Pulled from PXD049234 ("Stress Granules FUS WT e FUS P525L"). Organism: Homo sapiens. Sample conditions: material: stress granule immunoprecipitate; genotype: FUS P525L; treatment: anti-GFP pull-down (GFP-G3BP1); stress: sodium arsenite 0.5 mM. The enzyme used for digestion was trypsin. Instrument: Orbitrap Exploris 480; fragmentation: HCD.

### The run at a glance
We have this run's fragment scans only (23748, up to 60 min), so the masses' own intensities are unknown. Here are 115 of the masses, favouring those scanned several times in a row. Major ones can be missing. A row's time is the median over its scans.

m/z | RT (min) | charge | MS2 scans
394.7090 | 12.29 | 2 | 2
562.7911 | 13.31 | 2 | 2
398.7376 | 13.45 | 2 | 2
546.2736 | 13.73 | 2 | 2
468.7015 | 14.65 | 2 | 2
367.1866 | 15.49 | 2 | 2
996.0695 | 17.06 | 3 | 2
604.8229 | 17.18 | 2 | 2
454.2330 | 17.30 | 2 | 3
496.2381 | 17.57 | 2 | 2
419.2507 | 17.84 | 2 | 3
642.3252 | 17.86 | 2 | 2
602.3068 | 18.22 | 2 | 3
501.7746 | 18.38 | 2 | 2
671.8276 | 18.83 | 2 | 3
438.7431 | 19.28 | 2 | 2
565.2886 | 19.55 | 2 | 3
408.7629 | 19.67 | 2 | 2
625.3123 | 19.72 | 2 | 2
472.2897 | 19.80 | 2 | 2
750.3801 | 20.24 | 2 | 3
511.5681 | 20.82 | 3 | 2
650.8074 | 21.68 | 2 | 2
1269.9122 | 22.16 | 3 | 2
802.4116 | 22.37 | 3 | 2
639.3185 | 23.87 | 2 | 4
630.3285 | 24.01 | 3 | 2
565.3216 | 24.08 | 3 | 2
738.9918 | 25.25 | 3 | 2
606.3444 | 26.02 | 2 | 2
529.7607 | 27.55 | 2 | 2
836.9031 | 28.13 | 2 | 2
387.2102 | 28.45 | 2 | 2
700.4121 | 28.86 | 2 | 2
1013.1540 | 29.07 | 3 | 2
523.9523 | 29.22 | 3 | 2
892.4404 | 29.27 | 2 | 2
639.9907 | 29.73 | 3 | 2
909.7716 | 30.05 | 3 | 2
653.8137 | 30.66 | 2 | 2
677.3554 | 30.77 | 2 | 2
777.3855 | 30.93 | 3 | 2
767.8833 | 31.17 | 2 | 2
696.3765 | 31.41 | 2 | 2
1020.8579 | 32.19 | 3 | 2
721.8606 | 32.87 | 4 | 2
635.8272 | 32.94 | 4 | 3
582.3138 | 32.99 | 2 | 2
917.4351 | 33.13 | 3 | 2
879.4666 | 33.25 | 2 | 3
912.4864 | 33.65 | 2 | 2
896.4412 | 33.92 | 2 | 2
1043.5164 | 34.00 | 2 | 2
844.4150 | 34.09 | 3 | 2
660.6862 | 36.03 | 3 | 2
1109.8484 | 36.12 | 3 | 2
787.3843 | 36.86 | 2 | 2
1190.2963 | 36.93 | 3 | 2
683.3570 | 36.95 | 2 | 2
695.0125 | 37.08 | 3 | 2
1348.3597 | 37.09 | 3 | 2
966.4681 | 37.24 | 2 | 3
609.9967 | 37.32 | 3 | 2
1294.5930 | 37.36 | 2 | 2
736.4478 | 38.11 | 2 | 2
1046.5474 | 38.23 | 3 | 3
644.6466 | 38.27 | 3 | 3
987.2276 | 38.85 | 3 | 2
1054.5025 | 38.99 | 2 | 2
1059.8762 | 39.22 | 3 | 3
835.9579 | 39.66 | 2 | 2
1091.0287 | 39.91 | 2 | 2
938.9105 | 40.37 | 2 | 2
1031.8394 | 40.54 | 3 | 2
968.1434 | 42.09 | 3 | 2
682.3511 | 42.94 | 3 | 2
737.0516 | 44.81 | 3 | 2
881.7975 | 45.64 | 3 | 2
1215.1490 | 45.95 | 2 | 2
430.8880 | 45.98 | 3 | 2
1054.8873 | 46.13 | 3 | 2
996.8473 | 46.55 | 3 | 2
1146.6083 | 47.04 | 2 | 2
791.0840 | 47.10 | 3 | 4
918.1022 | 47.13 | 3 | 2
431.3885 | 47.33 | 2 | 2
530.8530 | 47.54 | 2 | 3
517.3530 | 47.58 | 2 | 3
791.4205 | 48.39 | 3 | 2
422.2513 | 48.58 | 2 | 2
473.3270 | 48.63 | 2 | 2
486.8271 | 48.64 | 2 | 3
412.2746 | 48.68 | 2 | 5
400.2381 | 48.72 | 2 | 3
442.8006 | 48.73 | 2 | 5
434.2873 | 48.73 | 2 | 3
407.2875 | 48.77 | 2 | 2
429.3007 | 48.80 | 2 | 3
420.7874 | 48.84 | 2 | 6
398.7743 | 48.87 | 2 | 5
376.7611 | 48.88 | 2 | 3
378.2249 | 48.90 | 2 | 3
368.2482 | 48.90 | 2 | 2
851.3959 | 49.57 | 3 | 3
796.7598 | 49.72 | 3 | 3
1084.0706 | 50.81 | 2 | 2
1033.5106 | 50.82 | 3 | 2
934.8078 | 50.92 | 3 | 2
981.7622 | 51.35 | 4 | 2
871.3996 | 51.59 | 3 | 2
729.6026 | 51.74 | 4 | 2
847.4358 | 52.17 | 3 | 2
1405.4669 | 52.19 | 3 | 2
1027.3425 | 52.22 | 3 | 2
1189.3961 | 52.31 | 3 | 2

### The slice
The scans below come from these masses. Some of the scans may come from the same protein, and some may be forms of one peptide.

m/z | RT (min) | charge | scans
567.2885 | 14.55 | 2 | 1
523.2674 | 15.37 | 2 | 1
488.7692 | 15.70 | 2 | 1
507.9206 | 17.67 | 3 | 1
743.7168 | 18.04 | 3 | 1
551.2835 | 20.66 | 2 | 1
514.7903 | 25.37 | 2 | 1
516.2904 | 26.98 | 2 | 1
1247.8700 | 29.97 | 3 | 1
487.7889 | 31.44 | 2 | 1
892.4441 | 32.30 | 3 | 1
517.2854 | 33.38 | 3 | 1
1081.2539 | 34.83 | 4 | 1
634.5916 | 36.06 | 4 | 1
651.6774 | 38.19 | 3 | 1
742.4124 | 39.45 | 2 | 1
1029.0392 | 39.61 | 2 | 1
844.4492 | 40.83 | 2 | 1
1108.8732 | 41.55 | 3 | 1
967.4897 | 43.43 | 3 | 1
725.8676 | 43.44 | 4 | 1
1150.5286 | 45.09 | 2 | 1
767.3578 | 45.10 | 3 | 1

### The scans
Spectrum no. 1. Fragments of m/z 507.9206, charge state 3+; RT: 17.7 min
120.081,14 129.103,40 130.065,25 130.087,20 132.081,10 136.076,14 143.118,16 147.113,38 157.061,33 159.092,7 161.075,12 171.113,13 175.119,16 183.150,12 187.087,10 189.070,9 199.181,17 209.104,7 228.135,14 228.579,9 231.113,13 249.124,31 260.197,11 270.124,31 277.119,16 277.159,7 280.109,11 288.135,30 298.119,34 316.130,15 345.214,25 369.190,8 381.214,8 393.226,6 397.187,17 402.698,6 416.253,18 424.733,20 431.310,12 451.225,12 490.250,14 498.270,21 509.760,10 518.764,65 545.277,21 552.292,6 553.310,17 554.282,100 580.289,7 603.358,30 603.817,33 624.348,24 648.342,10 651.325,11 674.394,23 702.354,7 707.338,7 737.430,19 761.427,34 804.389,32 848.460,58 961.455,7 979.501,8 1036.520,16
Top hit: none found

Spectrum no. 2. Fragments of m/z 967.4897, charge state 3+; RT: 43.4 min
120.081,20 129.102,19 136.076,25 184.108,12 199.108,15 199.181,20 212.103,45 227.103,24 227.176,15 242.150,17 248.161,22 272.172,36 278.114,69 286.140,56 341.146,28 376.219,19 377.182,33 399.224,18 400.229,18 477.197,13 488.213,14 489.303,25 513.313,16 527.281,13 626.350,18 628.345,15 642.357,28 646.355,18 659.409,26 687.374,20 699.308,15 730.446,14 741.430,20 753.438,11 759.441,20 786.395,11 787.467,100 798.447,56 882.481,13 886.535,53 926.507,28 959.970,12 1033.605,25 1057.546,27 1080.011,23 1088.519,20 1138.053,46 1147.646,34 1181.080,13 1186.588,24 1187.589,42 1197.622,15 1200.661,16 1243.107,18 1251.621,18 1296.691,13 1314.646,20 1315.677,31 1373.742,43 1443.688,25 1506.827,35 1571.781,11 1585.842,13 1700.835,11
Top hit: GDLLQVVQEAFEKEQEMQGVELQPR - very strong
Protein: Pericentrin (PCNT, O95613)
Fragment annotation: 272.172 is y2, 400.229 is y3, 513.313 is y4, 642.357 is y5, 741.430 is y6, 798.447 is y7, 926.507 is y8, 1057.546 is y9, 1186.588 is y10, 1314.646 is y11, 1443.688 is y12, 1571.781 is y13, 786.395 is y13^2, 1700.835 is y14, 959.970 is y16^2, 1088.519 is y18^2, 1138.053 is y19^2, 1187.589 is y20^2, 1251.621 is y21^2, 286.140 is b3, 399.224 is b4, 527.281 is b5, 626.350 is b6, 1080.011 is y18-NH3^2, 1243.107 is y21-NH3^2, 477.197 is int(EAFE), 120.081 is F immonium
Apparently also in the isolation window: YNVYPTYDFAC(cam)PIVDSIEGVTHALR (3+, m/z 967.46): 278.114 is b2, 377.182 is b3, 753.438 is y7, 882.481 is y8, 1197.622 is y11, 1296.691 is y12, 1506.827 is y14

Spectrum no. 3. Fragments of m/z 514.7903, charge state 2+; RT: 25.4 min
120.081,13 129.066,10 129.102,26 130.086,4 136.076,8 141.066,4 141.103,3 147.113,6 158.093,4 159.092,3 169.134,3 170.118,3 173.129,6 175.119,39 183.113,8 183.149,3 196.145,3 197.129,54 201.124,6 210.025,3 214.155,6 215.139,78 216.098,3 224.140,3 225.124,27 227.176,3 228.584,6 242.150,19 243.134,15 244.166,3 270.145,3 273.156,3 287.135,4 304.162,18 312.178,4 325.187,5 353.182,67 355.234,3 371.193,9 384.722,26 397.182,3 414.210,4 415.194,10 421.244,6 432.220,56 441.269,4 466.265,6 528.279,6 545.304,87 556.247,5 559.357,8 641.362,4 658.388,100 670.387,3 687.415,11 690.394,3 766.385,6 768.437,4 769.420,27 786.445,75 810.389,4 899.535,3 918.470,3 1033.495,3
Top hit: ELQLLQER - very strong
Protein: Pericentrin (PCNT, O95613)
Fragment annotation: 175.119 is y1, 304.162 is y2, 432.220 is y3, 545.304 is y4, 273.156 is y4^2, 658.388 is y5, 786.445 is y6, 899.535 is y7, 243.134 is b2, 371.193 is b3, 158.093 is y1-NH3, 287.135 is y2-NH3, 414.210 is y3-H2O, 415.194 is y3-NH3, 528.279 is y4-NH3, 641.362 is y5-NH3, 768.437 is y6-H2O, 769.420 is y6-NH3, 384.722 is y6-H2O^2, 441.269 is y7-H2O^2, 225.124 is b2-H2O, 353.182 is b3-H2O, 466.265 is b4-H2O, 215.139 is a2, 214.155 is int(LQ-CO), 227.176 is int(LL), 242.150 is int(LQ), 355.234 is int(LQL)

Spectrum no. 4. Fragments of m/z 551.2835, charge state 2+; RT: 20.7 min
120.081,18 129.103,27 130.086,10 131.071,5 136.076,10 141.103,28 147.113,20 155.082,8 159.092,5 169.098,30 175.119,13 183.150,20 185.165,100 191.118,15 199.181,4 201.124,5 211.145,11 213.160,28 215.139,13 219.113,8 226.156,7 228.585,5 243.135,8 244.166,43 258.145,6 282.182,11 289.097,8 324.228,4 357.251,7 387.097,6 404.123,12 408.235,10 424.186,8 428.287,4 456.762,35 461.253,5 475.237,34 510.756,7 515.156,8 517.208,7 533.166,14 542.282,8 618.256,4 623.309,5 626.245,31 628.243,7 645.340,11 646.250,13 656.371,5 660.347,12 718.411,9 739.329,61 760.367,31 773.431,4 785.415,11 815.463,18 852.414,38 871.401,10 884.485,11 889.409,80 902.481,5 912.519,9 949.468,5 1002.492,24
Top hit: VLEDC(cam)QLPK - very strong
Protein: Pericentrin (PCNT, O95613)
Fragment annotation: 147.113 is y1, 244.166 is y2, 357.251 is y3, 645.340 is y5, 760.367 is y6, 889.409 is y7, 1002.492 is y8, 213.160 is b2, 129.103 is y1-H2O, 130.086 is y1-NH3, 226.156 is y2-H2O, 871.401 is y7-H2O, 185.165 is a2, 542.282 is precursor-H2O^2, 404.123 is int(DC(cam)Q), 517.208 is int(DC(cam)QL), 533.166 is int(EDC(cam)Q)

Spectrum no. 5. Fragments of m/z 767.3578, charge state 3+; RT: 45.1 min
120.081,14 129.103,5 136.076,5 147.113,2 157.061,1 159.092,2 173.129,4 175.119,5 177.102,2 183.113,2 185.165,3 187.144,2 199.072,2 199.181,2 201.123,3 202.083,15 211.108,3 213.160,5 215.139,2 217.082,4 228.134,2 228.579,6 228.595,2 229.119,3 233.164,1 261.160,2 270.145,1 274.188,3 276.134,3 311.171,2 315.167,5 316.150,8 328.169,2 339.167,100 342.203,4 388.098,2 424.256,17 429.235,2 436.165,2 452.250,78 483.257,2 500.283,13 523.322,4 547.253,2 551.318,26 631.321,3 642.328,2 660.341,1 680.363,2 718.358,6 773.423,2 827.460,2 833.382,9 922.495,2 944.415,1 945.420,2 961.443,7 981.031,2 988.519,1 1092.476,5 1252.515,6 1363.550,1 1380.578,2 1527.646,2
Top hit: SNIMTLLFQC(cam)MQDSMPEVR - very strong
Protein: Transportin-2 (TNPO2, O14787)
Fragment annotation: 175.119 is y1, 274.188 is y2, 500.283 is y4, 631.321 is y5, 718.358 is y6, 833.382 is y7, 961.443 is y8, 1092.476 is y9, 1252.515 is y10, 1380.578 is y11, 1527.646 is y12, 202.083 is b2, 315.167 is b3, 547.253 is b5, 660.341 is b6, 773.423 is b7, 483.257 is y4-NH3, 944.415 is y8-NH3, 1363.550 is y11-NH3, 642.328 is b6-H2O, 436.165 is int(FQC(cam)), 120.081 is F immonium

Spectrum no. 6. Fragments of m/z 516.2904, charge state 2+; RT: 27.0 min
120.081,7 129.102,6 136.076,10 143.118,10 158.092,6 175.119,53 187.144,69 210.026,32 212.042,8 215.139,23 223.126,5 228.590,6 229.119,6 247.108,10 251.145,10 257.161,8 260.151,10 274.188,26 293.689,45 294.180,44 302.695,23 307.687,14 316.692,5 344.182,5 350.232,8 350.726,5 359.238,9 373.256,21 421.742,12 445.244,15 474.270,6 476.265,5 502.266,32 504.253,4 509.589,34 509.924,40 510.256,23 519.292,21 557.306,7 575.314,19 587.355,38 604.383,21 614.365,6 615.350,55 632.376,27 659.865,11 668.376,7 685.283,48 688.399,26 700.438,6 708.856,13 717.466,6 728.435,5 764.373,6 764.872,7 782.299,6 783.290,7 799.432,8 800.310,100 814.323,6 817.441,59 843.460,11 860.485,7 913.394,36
Top hit: TLELSEALR - very strong
Protein: Pericentrin (PCNT, O95613)
Fragment annotation: 175.119 is y1, 359.238 is y3, 575.314 is y5, 688.399 is y6, 817.441 is y7, 215.139 is b2, 344.182 is b3, 158.092 is y1-NH3, 557.306 is y5-H2O, 799.432 is y7-H2O, 187.144 is a2

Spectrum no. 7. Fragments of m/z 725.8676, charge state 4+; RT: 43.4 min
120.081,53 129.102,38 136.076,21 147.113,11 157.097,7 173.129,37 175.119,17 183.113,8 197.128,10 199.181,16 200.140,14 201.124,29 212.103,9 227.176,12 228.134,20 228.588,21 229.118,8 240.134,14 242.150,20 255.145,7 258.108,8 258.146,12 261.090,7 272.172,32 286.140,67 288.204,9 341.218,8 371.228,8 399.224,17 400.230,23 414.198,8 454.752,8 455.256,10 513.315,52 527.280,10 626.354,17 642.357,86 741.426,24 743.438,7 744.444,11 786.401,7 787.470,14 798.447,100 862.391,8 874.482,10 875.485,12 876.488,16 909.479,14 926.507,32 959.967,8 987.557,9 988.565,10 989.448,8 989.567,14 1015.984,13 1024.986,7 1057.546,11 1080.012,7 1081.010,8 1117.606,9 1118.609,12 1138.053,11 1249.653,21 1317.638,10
The same neutral mass as scan 2, at another charge and at about the same time. The peaks in common include scan 2's y5, y6, y7, y8, y9, y13^2, y16^2 and y19^2.
Top hit: GDLLQVVQEAFEKEQEMQGVELQPR - very strong
Protein: Pericentrin (PCNT, O95613)
Fragment annotation: 175.119 is y1, 272.172 is y2, 400.230 is y3, 513.315 is y4, 642.357 is y5, 741.426 is y6, 798.447 is y7, 926.507 is y8, 1057.546 is y9, 786.401 is y13^2, 959.967 is y16^2, 1138.053 is y19^2, 286.140 is b3, 399.224 is b4, 527.280 is b5, 626.354 is b6, 255.145 is y2-NH3, 909.479 is y8-NH3, 454.752 is y8-H2O^2, 1015.984 is y17-NH3^2, 1080.012 is y18-NH3^2, 258.146 is a3, 371.228 is a4, 129.102 is int(GV-CO), 157.097 is int(GV), 199.181 is int(LL-CO), 200.140 is int(QV-CO), 201.124 is int(DL-CO), 227.176 is int(LL), 228.134 is int(QV), 229.118 is int(DL), 242.150 is int(LQ), 258.108 is int(QE), 261.090 is int(EM), 341.218 is int(LQV), 414.198 is int(QGVE), 120.081 is F immonium

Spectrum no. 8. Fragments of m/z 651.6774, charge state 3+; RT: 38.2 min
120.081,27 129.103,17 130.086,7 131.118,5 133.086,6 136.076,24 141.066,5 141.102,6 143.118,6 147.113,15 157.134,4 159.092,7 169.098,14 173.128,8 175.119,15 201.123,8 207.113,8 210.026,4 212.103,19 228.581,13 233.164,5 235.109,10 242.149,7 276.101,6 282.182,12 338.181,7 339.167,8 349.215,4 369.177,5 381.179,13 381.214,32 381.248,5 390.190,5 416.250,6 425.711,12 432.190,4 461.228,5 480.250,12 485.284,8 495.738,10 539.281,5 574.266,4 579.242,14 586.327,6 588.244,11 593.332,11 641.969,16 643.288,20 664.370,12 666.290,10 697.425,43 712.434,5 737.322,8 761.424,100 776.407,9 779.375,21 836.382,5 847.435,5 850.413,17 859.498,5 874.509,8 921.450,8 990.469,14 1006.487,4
Top hit: YAIC(cam)SALAASALPALVM(ox)SK - very strong
Protein: Large ribosomal subunit protein uL4 (RPL4, P36578)
Fragment annotation: 147.113 is y1, 381.179 is y3, 480.250 is y4, 593.332 is y5, 664.370 is y6, 761.424 is y7, 381.214 is y7^2, 874.509 is y8, 235.109 is b2, 666.290 is b6, 779.375 is b7, 850.413 is b8, 921.450 is b9, 129.103 is y1-H2O, 130.086 is y1-NH3, 416.250 is y4-CH4SO, 697.425 is y7-CH4SO, 349.215 is y7-CH4SO^2, 990.469 is b10-H2O, 207.113 is a2, 141.102 is int(PA-CO), 169.098 is int(PA), 282.182 is int(ALP), 381.248 is int(PALV), 432.190 is int(AIC(cam)S), 136.076 is Y immonium

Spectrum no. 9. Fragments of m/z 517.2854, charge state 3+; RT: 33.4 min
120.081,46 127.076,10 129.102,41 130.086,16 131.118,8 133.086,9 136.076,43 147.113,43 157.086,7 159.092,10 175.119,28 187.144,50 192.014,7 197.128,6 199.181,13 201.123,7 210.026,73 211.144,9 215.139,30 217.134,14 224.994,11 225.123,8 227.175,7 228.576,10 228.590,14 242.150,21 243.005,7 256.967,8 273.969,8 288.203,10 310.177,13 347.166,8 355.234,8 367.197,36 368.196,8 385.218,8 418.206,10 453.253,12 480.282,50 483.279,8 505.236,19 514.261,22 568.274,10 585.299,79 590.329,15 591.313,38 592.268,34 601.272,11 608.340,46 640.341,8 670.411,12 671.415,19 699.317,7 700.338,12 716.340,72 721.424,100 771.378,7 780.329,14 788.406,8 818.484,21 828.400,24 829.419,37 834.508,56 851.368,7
Top hit: KNAAEAMLLQLGYK - very strong
Protein: Double-stranded RNA-binding protein Staufen homolog 2 (STAU2, Q9NUL3)
Fragment annotation: 147.113 is y1, 310.177 is y2, 367.197 is y3, 480.282 is y4, 608.340 is y5, 721.424 is y6, 834.508 is y7, 483.279 is y8^2, 385.218 is b4, 514.261 is b5, 585.299 is b6, 716.340 is b7, 829.419 is b8, 129.102 is y1-H2O, 130.086 is y1-NH3, 591.313 is y5-NH3, 368.196 is b4-NH3, 568.274 is b6-NH3, 699.317 is b7-NH3, 199.181 is int(LL-CO), 227.175 is int(LL), 242.150 is int(LQ), 355.234 is int(LLQ), 136.076 is Y immonium

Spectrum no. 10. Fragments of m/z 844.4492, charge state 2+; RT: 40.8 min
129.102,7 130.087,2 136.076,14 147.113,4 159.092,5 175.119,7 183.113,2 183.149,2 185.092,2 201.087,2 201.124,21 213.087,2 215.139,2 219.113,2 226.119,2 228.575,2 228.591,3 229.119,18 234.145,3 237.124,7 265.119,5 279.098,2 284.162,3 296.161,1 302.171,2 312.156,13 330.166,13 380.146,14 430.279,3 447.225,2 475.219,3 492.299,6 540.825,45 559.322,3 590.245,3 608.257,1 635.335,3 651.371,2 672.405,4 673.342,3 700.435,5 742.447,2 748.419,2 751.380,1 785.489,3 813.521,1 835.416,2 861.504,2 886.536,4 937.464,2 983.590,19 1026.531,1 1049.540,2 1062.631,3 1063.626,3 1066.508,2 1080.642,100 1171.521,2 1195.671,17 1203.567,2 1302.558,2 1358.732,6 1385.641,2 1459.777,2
Top hit: DLTYDPPTLLELAAR - very strong
Protein: Leucine-rich repeat-containing protein 58 (LRRC58, Q96CX6)
Fragment annotation: 175.119 is y1, 430.279 is y4, 559.322 is y5, 672.405 is y6, 785.489 is y7, 886.536 is y8, 983.590 is y9, 492.299 is y9^2, 1080.642 is y10, 540.825 is y10^2, 1195.671 is y11, 1358.732 is y12, 1459.777 is y13, 229.119 is b2, 330.166 is b3, 608.257 is b5, 1062.631 is y10-H2O, 1063.626 is y10-NH3, 312.156 is b3-H2O, 475.219 is b4-H2O, 590.245 is b5-H2O, 201.124 is a2, 302.171 is a3, 185.092 is int(DP-CO), 213.087 is int(DP), 215.139 is int(LT), 237.124 is int(TY-CO), 265.119 is int(TY), 279.098 is int(YD), 296.161 is int(PPT), 380.146 is int(TYD), 651.371 is int(PPTLLE), 136.076 is Y immonium

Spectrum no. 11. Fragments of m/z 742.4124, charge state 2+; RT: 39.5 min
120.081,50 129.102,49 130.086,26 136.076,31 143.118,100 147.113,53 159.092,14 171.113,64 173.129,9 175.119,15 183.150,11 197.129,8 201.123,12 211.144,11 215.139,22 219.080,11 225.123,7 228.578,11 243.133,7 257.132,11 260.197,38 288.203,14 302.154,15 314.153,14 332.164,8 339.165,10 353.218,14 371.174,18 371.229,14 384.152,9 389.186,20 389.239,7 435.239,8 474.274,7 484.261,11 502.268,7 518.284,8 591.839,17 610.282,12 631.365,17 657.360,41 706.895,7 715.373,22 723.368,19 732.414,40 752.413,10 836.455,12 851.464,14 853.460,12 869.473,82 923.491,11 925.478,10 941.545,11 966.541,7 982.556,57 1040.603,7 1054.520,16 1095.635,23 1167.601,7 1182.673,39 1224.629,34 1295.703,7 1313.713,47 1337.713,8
Top hit: AVMSLLHTLEELK - very strong
Protein: Pericentrin (PCNT, O95613)
Fragment annotation: 147.113 is y1, 260.197 is y2, 389.239 is y3, 518.284 is y4, 631.365 is y5, 732.414 is y6, 869.473 is y7, 435.239 is y7^2, 982.556 is y8, 1095.635 is y9, 1182.673 is y10, 591.839 is y10^2, 1313.713 is y11, 657.360 is y11^2, 706.895 is y12^2, 171.113 is b2, 302.154 is b3, 389.186 is b4, 502.268 is b5, 752.413 is b7, 853.460 is b8, 966.541 is b9, 1224.629 is b11, 1337.713 is b12, 129.102 is y1-H2O, 130.086 is y1-NH3, 371.229 is y3-H2O, 851.464 is y7-H2O, 1295.703 is y11-H2O, 371.174 is b4-H2O, 484.261 is b5-H2O, 143.118 is a2, 474.274 is a5, 173.129 is int(SL-CO), 197.129 is int(TL-H2O), 201.123 is int(SL), 215.139 is int(TL), 219.080 is int(MS), 225.123 is int(LE-H2O), 243.133 is int(LE), 314.153 is int(MSL-H2O), 332.164 is int(MSL)

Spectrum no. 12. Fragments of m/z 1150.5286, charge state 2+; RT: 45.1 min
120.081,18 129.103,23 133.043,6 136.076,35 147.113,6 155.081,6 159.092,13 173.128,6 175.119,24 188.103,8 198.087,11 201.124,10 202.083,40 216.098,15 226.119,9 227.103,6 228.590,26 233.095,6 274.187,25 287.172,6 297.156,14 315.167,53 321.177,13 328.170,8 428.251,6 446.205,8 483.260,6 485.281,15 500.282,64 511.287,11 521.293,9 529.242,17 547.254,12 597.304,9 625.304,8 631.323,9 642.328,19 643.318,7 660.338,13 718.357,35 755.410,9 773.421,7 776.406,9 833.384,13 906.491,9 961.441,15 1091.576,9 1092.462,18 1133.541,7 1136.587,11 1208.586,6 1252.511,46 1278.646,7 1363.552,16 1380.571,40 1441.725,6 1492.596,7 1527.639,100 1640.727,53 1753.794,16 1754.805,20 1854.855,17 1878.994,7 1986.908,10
The same neutral mass as scan 5, at another charge and at about the same time. The peaks in common include that scan's y4, y5, y6, y7, y8, y10, y11 and y12.
Top hit: SNIMTLLFQC(cam)MQDSMPEVR - very strong
Protein: Transportin-2 (TNPO2, O14787)
Fragment annotation: 175.119 is y1, 274.187 is y2, 500.282 is y4, 631.323 is y5, 718.357 is y6, 833.384 is y7, 961.441 is y8, 1252.511 is y10, 1380.571 is y11, 1527.639 is y12, 1640.727 is y13, 1753.794 is y14, 1854.855 is y15, 202.083 is b2, 315.167 is b3, 446.205 is b4, 547.254 is b5, 660.338 is b6, 773.421 is b7, 1208.586 is b10, 483.260 is y4-NH3, 1363.552 is y11-NH3, 297.156 is b3-H2O, 529.242 is b5-H2O, 642.328 is b6-H2O, 643.318 is b6-NH3, 755.410 is b7-H2O, 287.172 is a3, 227.103 is int(PE), 233.095 is int(MT), 120.081 is F immonium, 133.043 is C(cam) immonium, 1754.805 is y14 iso1

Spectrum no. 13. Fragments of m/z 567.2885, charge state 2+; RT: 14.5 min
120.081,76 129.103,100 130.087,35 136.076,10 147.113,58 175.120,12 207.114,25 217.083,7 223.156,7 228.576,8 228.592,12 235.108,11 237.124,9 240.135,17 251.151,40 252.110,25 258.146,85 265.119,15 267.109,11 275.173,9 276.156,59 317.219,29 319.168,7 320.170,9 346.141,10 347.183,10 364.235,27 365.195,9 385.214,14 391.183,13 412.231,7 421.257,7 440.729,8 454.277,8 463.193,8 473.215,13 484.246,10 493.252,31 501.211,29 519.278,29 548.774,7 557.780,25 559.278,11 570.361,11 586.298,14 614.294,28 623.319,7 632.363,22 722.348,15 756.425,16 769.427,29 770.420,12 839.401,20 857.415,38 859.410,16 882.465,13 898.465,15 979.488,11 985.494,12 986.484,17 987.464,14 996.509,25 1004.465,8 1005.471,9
Top hit: HNLIEDHQK - strong
Protein: Pericentrin (PCNT, O95613)
Fragment annotation: 147.113 is y1, 275.173 is y2, 412.231 is y3, 882.465 is y7, 996.509 is y8, 252.110 is b2, 365.195 is b3, 722.348 is b6, 859.410 is b7, 987.464 is b8, 129.103 is y1-H2O, 130.087 is y1-NH3, 258.146 is y2-NH3, 979.488 is y8-NH3, 347.183 is b3-H2O
Apparently also in the isolation window: FSEHIKDEK (2+, m/z 566.79): 235.108 is b2, 276.156 is y2, 391.183 is y3, 501.211 is b4, 519.278 is y4, 614.294 is b5, 632.363 is y5, 769.427 is y6, 857.415 is b7, 898.465 is y7, 985.494 is y8

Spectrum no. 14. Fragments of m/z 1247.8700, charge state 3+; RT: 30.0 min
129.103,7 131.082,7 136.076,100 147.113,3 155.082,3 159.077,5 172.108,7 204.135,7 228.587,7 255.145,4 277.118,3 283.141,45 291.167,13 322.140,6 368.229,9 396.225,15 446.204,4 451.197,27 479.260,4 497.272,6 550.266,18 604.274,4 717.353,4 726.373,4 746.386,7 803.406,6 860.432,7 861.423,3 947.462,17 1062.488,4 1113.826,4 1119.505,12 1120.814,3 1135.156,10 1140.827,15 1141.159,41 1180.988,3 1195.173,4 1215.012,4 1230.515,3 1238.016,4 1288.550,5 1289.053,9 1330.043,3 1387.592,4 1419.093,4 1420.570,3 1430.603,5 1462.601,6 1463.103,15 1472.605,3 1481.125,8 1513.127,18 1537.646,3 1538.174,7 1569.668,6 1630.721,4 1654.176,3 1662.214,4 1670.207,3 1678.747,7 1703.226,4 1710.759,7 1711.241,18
Top hit: unidentified

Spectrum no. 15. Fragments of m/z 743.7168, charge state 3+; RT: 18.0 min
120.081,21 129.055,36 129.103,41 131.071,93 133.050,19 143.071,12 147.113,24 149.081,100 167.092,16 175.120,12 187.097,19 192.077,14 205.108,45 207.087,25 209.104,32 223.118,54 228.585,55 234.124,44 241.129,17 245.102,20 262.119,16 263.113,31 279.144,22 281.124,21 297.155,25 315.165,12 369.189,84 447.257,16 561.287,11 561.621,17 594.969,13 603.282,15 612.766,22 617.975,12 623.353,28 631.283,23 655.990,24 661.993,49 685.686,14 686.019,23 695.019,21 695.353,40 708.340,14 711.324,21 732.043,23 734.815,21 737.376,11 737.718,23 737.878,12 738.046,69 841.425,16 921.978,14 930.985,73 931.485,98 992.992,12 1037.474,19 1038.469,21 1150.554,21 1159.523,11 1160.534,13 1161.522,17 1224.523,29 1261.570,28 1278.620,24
Top hit: RPDPGRLPPAASEEAHTSNVK - strong
Protein: Pericentrin (PCNT, O95613)
Fragment annotation: 147.113 is y1, 447.257 is y4, 930.985 is y18^2, 369.189 is b3, 737.376 is b14^2, 841.425 is b16^2, 129.103 is y1-H2O, 921.978 is y18-H2O^2, 737.718 is precursor-H2O^3, 738.046 is precursor-NH3^3, 737.878 is b14^2 iso1, 931.485 is y18^2 iso1

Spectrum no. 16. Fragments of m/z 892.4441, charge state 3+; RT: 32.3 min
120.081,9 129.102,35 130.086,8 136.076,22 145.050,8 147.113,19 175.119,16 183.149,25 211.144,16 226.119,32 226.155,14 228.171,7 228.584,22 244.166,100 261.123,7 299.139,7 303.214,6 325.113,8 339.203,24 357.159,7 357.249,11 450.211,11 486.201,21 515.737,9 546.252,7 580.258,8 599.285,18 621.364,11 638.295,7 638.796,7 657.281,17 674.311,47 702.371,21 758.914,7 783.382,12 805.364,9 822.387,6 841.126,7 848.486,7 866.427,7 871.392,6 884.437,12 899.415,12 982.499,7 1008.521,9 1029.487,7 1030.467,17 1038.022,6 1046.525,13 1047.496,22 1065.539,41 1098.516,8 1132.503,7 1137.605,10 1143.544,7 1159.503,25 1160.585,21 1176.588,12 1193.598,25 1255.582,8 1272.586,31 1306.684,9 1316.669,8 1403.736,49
Top hit: SSKDQQPQMELPLQGC(cam)NITYIPK - very strong
Protein: Actin filament-associated protein 1 (AFAP1, Q8N556)
Fragment annotation: 147.113 is y1, 244.166 is y2, 357.249 is y3, 621.364 is y5, 848.486 is y7, 1008.521 is y8, 1065.539 is y9, 1193.598 is y10, 1306.684 is y11, 1403.736 is y12, 702.371 is y12^2, 758.914 is y13^2, 546.252 is b5, 674.311 is b6, 899.415 is b8, 450.211 is b8^2, 1030.467 is b9, 515.737 is b9^2, 1159.503 is b10, 580.258 is b10^2, 1272.586 is b11, 129.102 is y1-H2O, 130.086 is y1-NH3, 226.155 is y2-H2O, 657.281 is b6-NH3, 183.149 is int(LP-CO), 211.144 is int(LP), 226.119 is int(QP), 339.203 is int(PLQ), 357.159 is int(PQM), 486.201 is int(PQME), 599.285 is int(PQMEL), 136.076 is Y immonium

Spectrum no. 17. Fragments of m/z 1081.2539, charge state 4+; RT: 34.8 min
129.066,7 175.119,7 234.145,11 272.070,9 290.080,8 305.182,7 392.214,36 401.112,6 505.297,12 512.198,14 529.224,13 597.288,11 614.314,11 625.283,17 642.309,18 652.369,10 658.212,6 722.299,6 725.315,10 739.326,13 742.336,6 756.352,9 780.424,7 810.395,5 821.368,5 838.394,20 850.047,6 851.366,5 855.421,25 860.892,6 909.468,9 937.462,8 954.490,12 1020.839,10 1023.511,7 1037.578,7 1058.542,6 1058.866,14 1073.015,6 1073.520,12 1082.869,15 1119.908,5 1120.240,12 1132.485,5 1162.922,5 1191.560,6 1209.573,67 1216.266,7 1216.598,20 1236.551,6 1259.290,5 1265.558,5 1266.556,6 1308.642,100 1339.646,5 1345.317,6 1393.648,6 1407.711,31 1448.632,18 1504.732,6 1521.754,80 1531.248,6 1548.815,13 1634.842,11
Top hit: EC(cam)EQEC(cam)ELAITDLESGREDEAGLHQSQAVHGLELEALR - weak
Protein: Pericentrin (PCNT, O95613), if the peptide is right
Fragment annotation: 175.119 is y1, 1037.578 is y9, 1020.839 is y28^3, 1058.542 is y29^3, 1119.908 is y31^3, 1162.922 is y32^3, 1216.266 is y33^3, 1259.290 is y34^3, 290.080 is b2, 1521.754 is y28-H2O^2, 272.070 is b2-H2O, 401.112 is b3-H2O, 658.212 is b5-H2O, 1120.240 is y31^3 iso1, 1216.598 is y33^3 iso1

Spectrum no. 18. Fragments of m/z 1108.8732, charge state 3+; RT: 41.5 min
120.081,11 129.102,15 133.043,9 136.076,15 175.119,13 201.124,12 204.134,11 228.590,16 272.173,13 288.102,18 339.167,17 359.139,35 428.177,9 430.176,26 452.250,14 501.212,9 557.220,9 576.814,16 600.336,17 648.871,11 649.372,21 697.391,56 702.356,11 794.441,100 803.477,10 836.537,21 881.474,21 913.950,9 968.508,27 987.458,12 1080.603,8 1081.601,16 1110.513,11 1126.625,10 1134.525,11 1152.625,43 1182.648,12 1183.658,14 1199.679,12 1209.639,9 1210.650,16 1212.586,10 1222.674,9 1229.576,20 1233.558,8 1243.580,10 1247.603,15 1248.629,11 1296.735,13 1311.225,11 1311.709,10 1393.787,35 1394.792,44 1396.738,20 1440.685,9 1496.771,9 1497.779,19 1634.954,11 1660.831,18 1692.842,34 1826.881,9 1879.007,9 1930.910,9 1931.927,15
Top hit: TAVEKDVEDFITTSFDSQETLSSPPPGLEGK - strong
Protein: Pericentrin (PCNT, O95613)
Fragment annotation: 204.134 is y2, 600.336 is y6, 697.391 is y7, 794.441 is y8, 881.474 is y9, 968.508 is y10, 1081.601 is y11, 1182.648 is y12, 987.458 is b9, 1134.525 is b10, 1247.603 is b11, 129.102 is y1-H2O, 120.081 is F immonium, 1183.658 is y12 iso1
Apparently also in the isolation window: EVC(cam)WEQQLRPGGPGPPAAPPPALDALSPFLR (3+, m/z 1108.57): 175.119 is y1, 803.477 is y7, 1199.679 is y11, 1229.576 is b9, 1296.735 is y12, 1393.787 is y13

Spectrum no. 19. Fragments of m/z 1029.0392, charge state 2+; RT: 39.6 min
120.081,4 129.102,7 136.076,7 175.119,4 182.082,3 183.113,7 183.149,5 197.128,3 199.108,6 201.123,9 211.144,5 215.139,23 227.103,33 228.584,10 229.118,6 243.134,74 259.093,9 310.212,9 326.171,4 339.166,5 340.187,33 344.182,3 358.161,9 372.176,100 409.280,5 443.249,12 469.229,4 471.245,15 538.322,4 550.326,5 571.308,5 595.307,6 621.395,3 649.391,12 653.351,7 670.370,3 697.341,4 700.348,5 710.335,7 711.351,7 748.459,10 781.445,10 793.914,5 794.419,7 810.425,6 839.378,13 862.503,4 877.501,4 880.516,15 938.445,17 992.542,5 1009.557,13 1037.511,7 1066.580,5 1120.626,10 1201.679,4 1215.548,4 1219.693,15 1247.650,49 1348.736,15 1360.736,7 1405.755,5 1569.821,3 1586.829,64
Top hit: IEEVPELPLVVEDKVEGY - very strong
Protein: Large ribosomal subunit protein uL4 (RPL4, P36578)
Fragment annotation: 182.082 is y1, 595.307 is y5, 710.335 is y6, 839.378 is y7, 938.445 is y8, 1037.511 is y9, 1247.650 is y11, 1360.736 is y12, 1586.829 is y14, 793.914 is y14^2, 243.134 is b2, 372.176 is b3, 471.245 is b4, 697.341 is b6, 810.425 is b7, 215.139 is a2, 344.182 is a3, 443.249 is a4, 183.149 is int(LP-CO), 197.128 is int(VP), 199.108 is int(PE-CO), 201.123 is int(EV-CO), 211.144 is int(LP), 227.103 is int(PE), 229.118 is int(EV), 259.093 is int(EE), 310.212 is int(PLV), 326.171 is int(EVP), 340.187 is int(PEL), 358.161 is int(EEV), 409.280 is int(PLVV), 538.322 is int(PLVVE), 550.326 is int(PELPL), 649.391 is int(PELPLV), 653.351 is int(PLVVED), 136.076 is Y immonium, 794.419 is y14^2 iso1

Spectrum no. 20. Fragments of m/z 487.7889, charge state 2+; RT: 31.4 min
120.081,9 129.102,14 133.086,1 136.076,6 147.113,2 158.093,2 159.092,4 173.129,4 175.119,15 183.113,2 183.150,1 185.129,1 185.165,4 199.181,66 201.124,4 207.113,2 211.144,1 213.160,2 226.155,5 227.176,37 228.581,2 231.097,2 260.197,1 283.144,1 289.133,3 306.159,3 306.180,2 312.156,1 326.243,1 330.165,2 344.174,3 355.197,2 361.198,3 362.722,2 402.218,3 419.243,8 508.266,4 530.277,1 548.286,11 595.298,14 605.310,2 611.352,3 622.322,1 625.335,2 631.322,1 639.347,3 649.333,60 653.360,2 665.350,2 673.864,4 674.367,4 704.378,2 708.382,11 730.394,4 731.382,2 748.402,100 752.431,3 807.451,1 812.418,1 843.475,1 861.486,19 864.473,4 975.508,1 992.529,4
Top hit: LLVTELMR - very strong
Protein: HAUS augmin-like complex subunit 4 (HAUS4, Q9H6D7)
Fragment annotation: 175.119 is y1, 306.159 is y2, 419.243 is y3, 548.286 is y4, 649.333 is y5, 748.402 is y6, 861.486 is y7, 227.176 is b2, 326.243 is b3, 158.093 is y1-NH3, 289.133 is y2-NH3, 402.218 is y3-NH3, 530.277 is y4-H2O, 631.322 is y5-H2O, 730.394 is y6-H2O, 731.382 is y6-NH3, 843.475 is y7-H2O, 199.181 is a2, 173.129 is int(VT-CO), 183.113 is int(VT-H2O), 185.165 is int(LV-CO), 201.124 is int(VT), 213.160 is int(LV), 231.097 is int(TE), 312.156 is int(VTE-H2O), 330.165 is int(VTE)

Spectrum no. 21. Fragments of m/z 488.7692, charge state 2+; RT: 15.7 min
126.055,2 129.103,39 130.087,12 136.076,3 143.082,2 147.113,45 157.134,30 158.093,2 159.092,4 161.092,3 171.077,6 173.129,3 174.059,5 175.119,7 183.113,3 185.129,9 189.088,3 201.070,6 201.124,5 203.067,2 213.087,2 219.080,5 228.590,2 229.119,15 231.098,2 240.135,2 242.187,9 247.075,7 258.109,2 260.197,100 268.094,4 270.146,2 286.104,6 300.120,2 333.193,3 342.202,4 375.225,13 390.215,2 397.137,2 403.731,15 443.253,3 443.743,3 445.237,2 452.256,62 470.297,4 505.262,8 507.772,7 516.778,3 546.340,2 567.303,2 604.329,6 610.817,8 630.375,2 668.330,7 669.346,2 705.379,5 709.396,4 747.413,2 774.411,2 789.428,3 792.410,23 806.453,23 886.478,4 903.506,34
Top hit: ALSTVTQEK - very strong
Protein: Pericentrin (PCNT, O95613)
Fragment annotation: 147.113 is y1, 505.262 is y4, 604.329 is y5, 705.379 is y6, 792.410 is y7, 185.129 is b2, 129.103 is y1-H2O, 130.087 is y1-NH3, 157.134 is a2

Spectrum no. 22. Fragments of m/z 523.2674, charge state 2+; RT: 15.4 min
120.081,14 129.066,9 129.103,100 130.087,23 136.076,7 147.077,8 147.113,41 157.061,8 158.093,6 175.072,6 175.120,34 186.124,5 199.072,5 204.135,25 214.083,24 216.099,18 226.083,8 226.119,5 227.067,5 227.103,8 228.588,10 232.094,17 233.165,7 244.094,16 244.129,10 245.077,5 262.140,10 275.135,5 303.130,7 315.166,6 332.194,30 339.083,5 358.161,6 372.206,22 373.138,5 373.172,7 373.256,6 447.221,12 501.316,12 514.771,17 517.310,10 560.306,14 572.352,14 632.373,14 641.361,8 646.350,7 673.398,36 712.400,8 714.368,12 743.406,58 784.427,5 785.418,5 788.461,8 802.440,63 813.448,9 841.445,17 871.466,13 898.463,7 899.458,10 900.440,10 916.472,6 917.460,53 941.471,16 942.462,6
Top hit: NEETAQVVR - very strong
Protein: Pericentrin (PCNT, O95613)
Fragment annotation: 175.120 is y1, 373.256 is y3, 501.316 is y4, 572.352 is y5, 673.398 is y6, 802.440 is y7, 244.094 is b2, 373.138 is b3, 158.093 is y1-NH3, 784.427 is y7-H2O, 785.418 is y7-NH3, 226.083 is b2-H2O, 227.067 is b2-NH3, 216.099 is a2

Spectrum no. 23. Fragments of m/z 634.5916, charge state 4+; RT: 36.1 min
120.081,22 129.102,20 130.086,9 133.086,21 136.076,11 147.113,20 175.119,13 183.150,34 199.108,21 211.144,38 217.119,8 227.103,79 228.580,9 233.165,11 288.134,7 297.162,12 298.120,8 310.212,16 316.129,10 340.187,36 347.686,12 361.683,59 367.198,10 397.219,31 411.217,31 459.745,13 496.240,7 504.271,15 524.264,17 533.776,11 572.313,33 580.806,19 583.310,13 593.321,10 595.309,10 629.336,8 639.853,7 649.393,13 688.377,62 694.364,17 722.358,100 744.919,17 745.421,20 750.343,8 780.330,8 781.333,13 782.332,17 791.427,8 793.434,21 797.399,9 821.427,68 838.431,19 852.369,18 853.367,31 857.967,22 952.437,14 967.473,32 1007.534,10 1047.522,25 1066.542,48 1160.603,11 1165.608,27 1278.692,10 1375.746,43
Top hit: GHRIEEVPELPLVVEDKVEGYK - very strong
Protein: Large ribosomal subunit protein uL4 (RPL4, P36578)
Fragment annotation: 147.113 is y1, 367.198 is y3, 496.240 is y4, 595.309 is y5, 838.431 is y7, 967.473 is y8, 1066.542 is y9, 533.776 is y9^2, 1165.608 is y10, 583.310 is y10^2, 1278.692 is y11, 639.853 is y11^2, 1375.746 is y12, 688.377 is y12^2, 744.919 is y13^2, 857.967 is y15^2, 572.313 is y15^3, 593.321 is b5, 297.162 is b5^2, 722.358 is b6, 361.683 is b6^2, 821.427 is b7, 411.217 is b7^2, 459.745 is b8^2, 1047.522 is b9, 524.264 is b9^2, 1160.603 is b10, 580.806 is b10^2, 629.336 is b11^2, 129.102 is y1-H2O, 130.086 is y1-NH3, 694.364 is a6, 793.434 is a7, 183.150 is int(LP-CO), 199.108 is int(PE-CO), 211.144 is int(LP), 227.103 is int(PE), 310.212 is int(PLV), 340.187 is int(PEL), 649.393 is int(PELPLV), 136.076 is Y immonium, 745.421 is y13^2 iso1

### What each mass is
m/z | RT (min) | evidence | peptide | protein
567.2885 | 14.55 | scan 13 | HNLIEDHQK | PCNT
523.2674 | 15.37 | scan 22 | NEETAQVVR | PCNT
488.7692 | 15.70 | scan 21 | ALSTVTQEK | PCNT
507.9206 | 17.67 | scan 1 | unlabelled | -
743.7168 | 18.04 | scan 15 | RPDPGRLPPAASEEAHTSNVK | PCNT
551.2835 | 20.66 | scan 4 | VLEDC(cam)QLPK | PCNT
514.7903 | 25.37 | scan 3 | ELQLLQER | PCNT
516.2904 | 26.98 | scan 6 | TLELSEALR | PCNT
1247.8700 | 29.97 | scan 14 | unlabelled | -
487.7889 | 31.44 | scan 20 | LLVTELMR | HAUS4
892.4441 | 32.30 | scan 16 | SSKDQQPQMELPLQGC(cam)NITYIPK | AFAP1
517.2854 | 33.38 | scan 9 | KNAAEAMLLQLGYK | STAU2
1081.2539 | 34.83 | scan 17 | EC(cam)EQEC(cam)ELAITDLESGREDEAGLHQSQAVHGLELEALR (uncertain) | PCNT, if the peptide is right
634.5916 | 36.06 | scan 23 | GHRIEEVPELPLVVEDKVEGYK | RPL4
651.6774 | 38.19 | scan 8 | YAIC(cam)SALAASALPALVM(ox)SK | RPL4
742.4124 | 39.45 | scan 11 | AVMSLLHTLEELK | PCNT
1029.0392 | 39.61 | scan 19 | IEEVPELPLVVEDKVEGY | RPL4
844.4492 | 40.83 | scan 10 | DLTYDPPTLLELAAR | LRRC58
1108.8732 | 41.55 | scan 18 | TAVEKDVEDFITTSFDSQETLSSPPPGLEGK | PCNT
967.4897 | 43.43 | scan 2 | GDLLQVVQEAFEKEQEMQGVELQPR | PCNT
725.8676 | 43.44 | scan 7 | GDLLQVVQEAFEKEQEMQGVELQPR | PCNT
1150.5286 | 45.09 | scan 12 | SNIMTLLFQC(cam)MQDSMPEVR | TNPO2
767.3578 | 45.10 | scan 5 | SNIMTLLFQC(cam)MQDSMPEVR | TNPO2

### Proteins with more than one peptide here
- Scans 2, 3, 4, 6, 7, 11, 13, 15, 18, 21 and 22: 10 peptides of Pericentrin (PCNT, O95613). These scans cover residues 721-729, 900-907, 1299-1307, 2055-2063, 2305-2335, 2451-2475, 2754-2762, 3011-3023, 3058-3066 and 3111-3131 of its 3336 residues. Scan 17 may belong here too.
- Scans 8, 19 and 23: 3 peptides of Large ribosomal subunit protein uL4 (RPL4, P36578). These scans cover residues 122-162 of its 427 residues.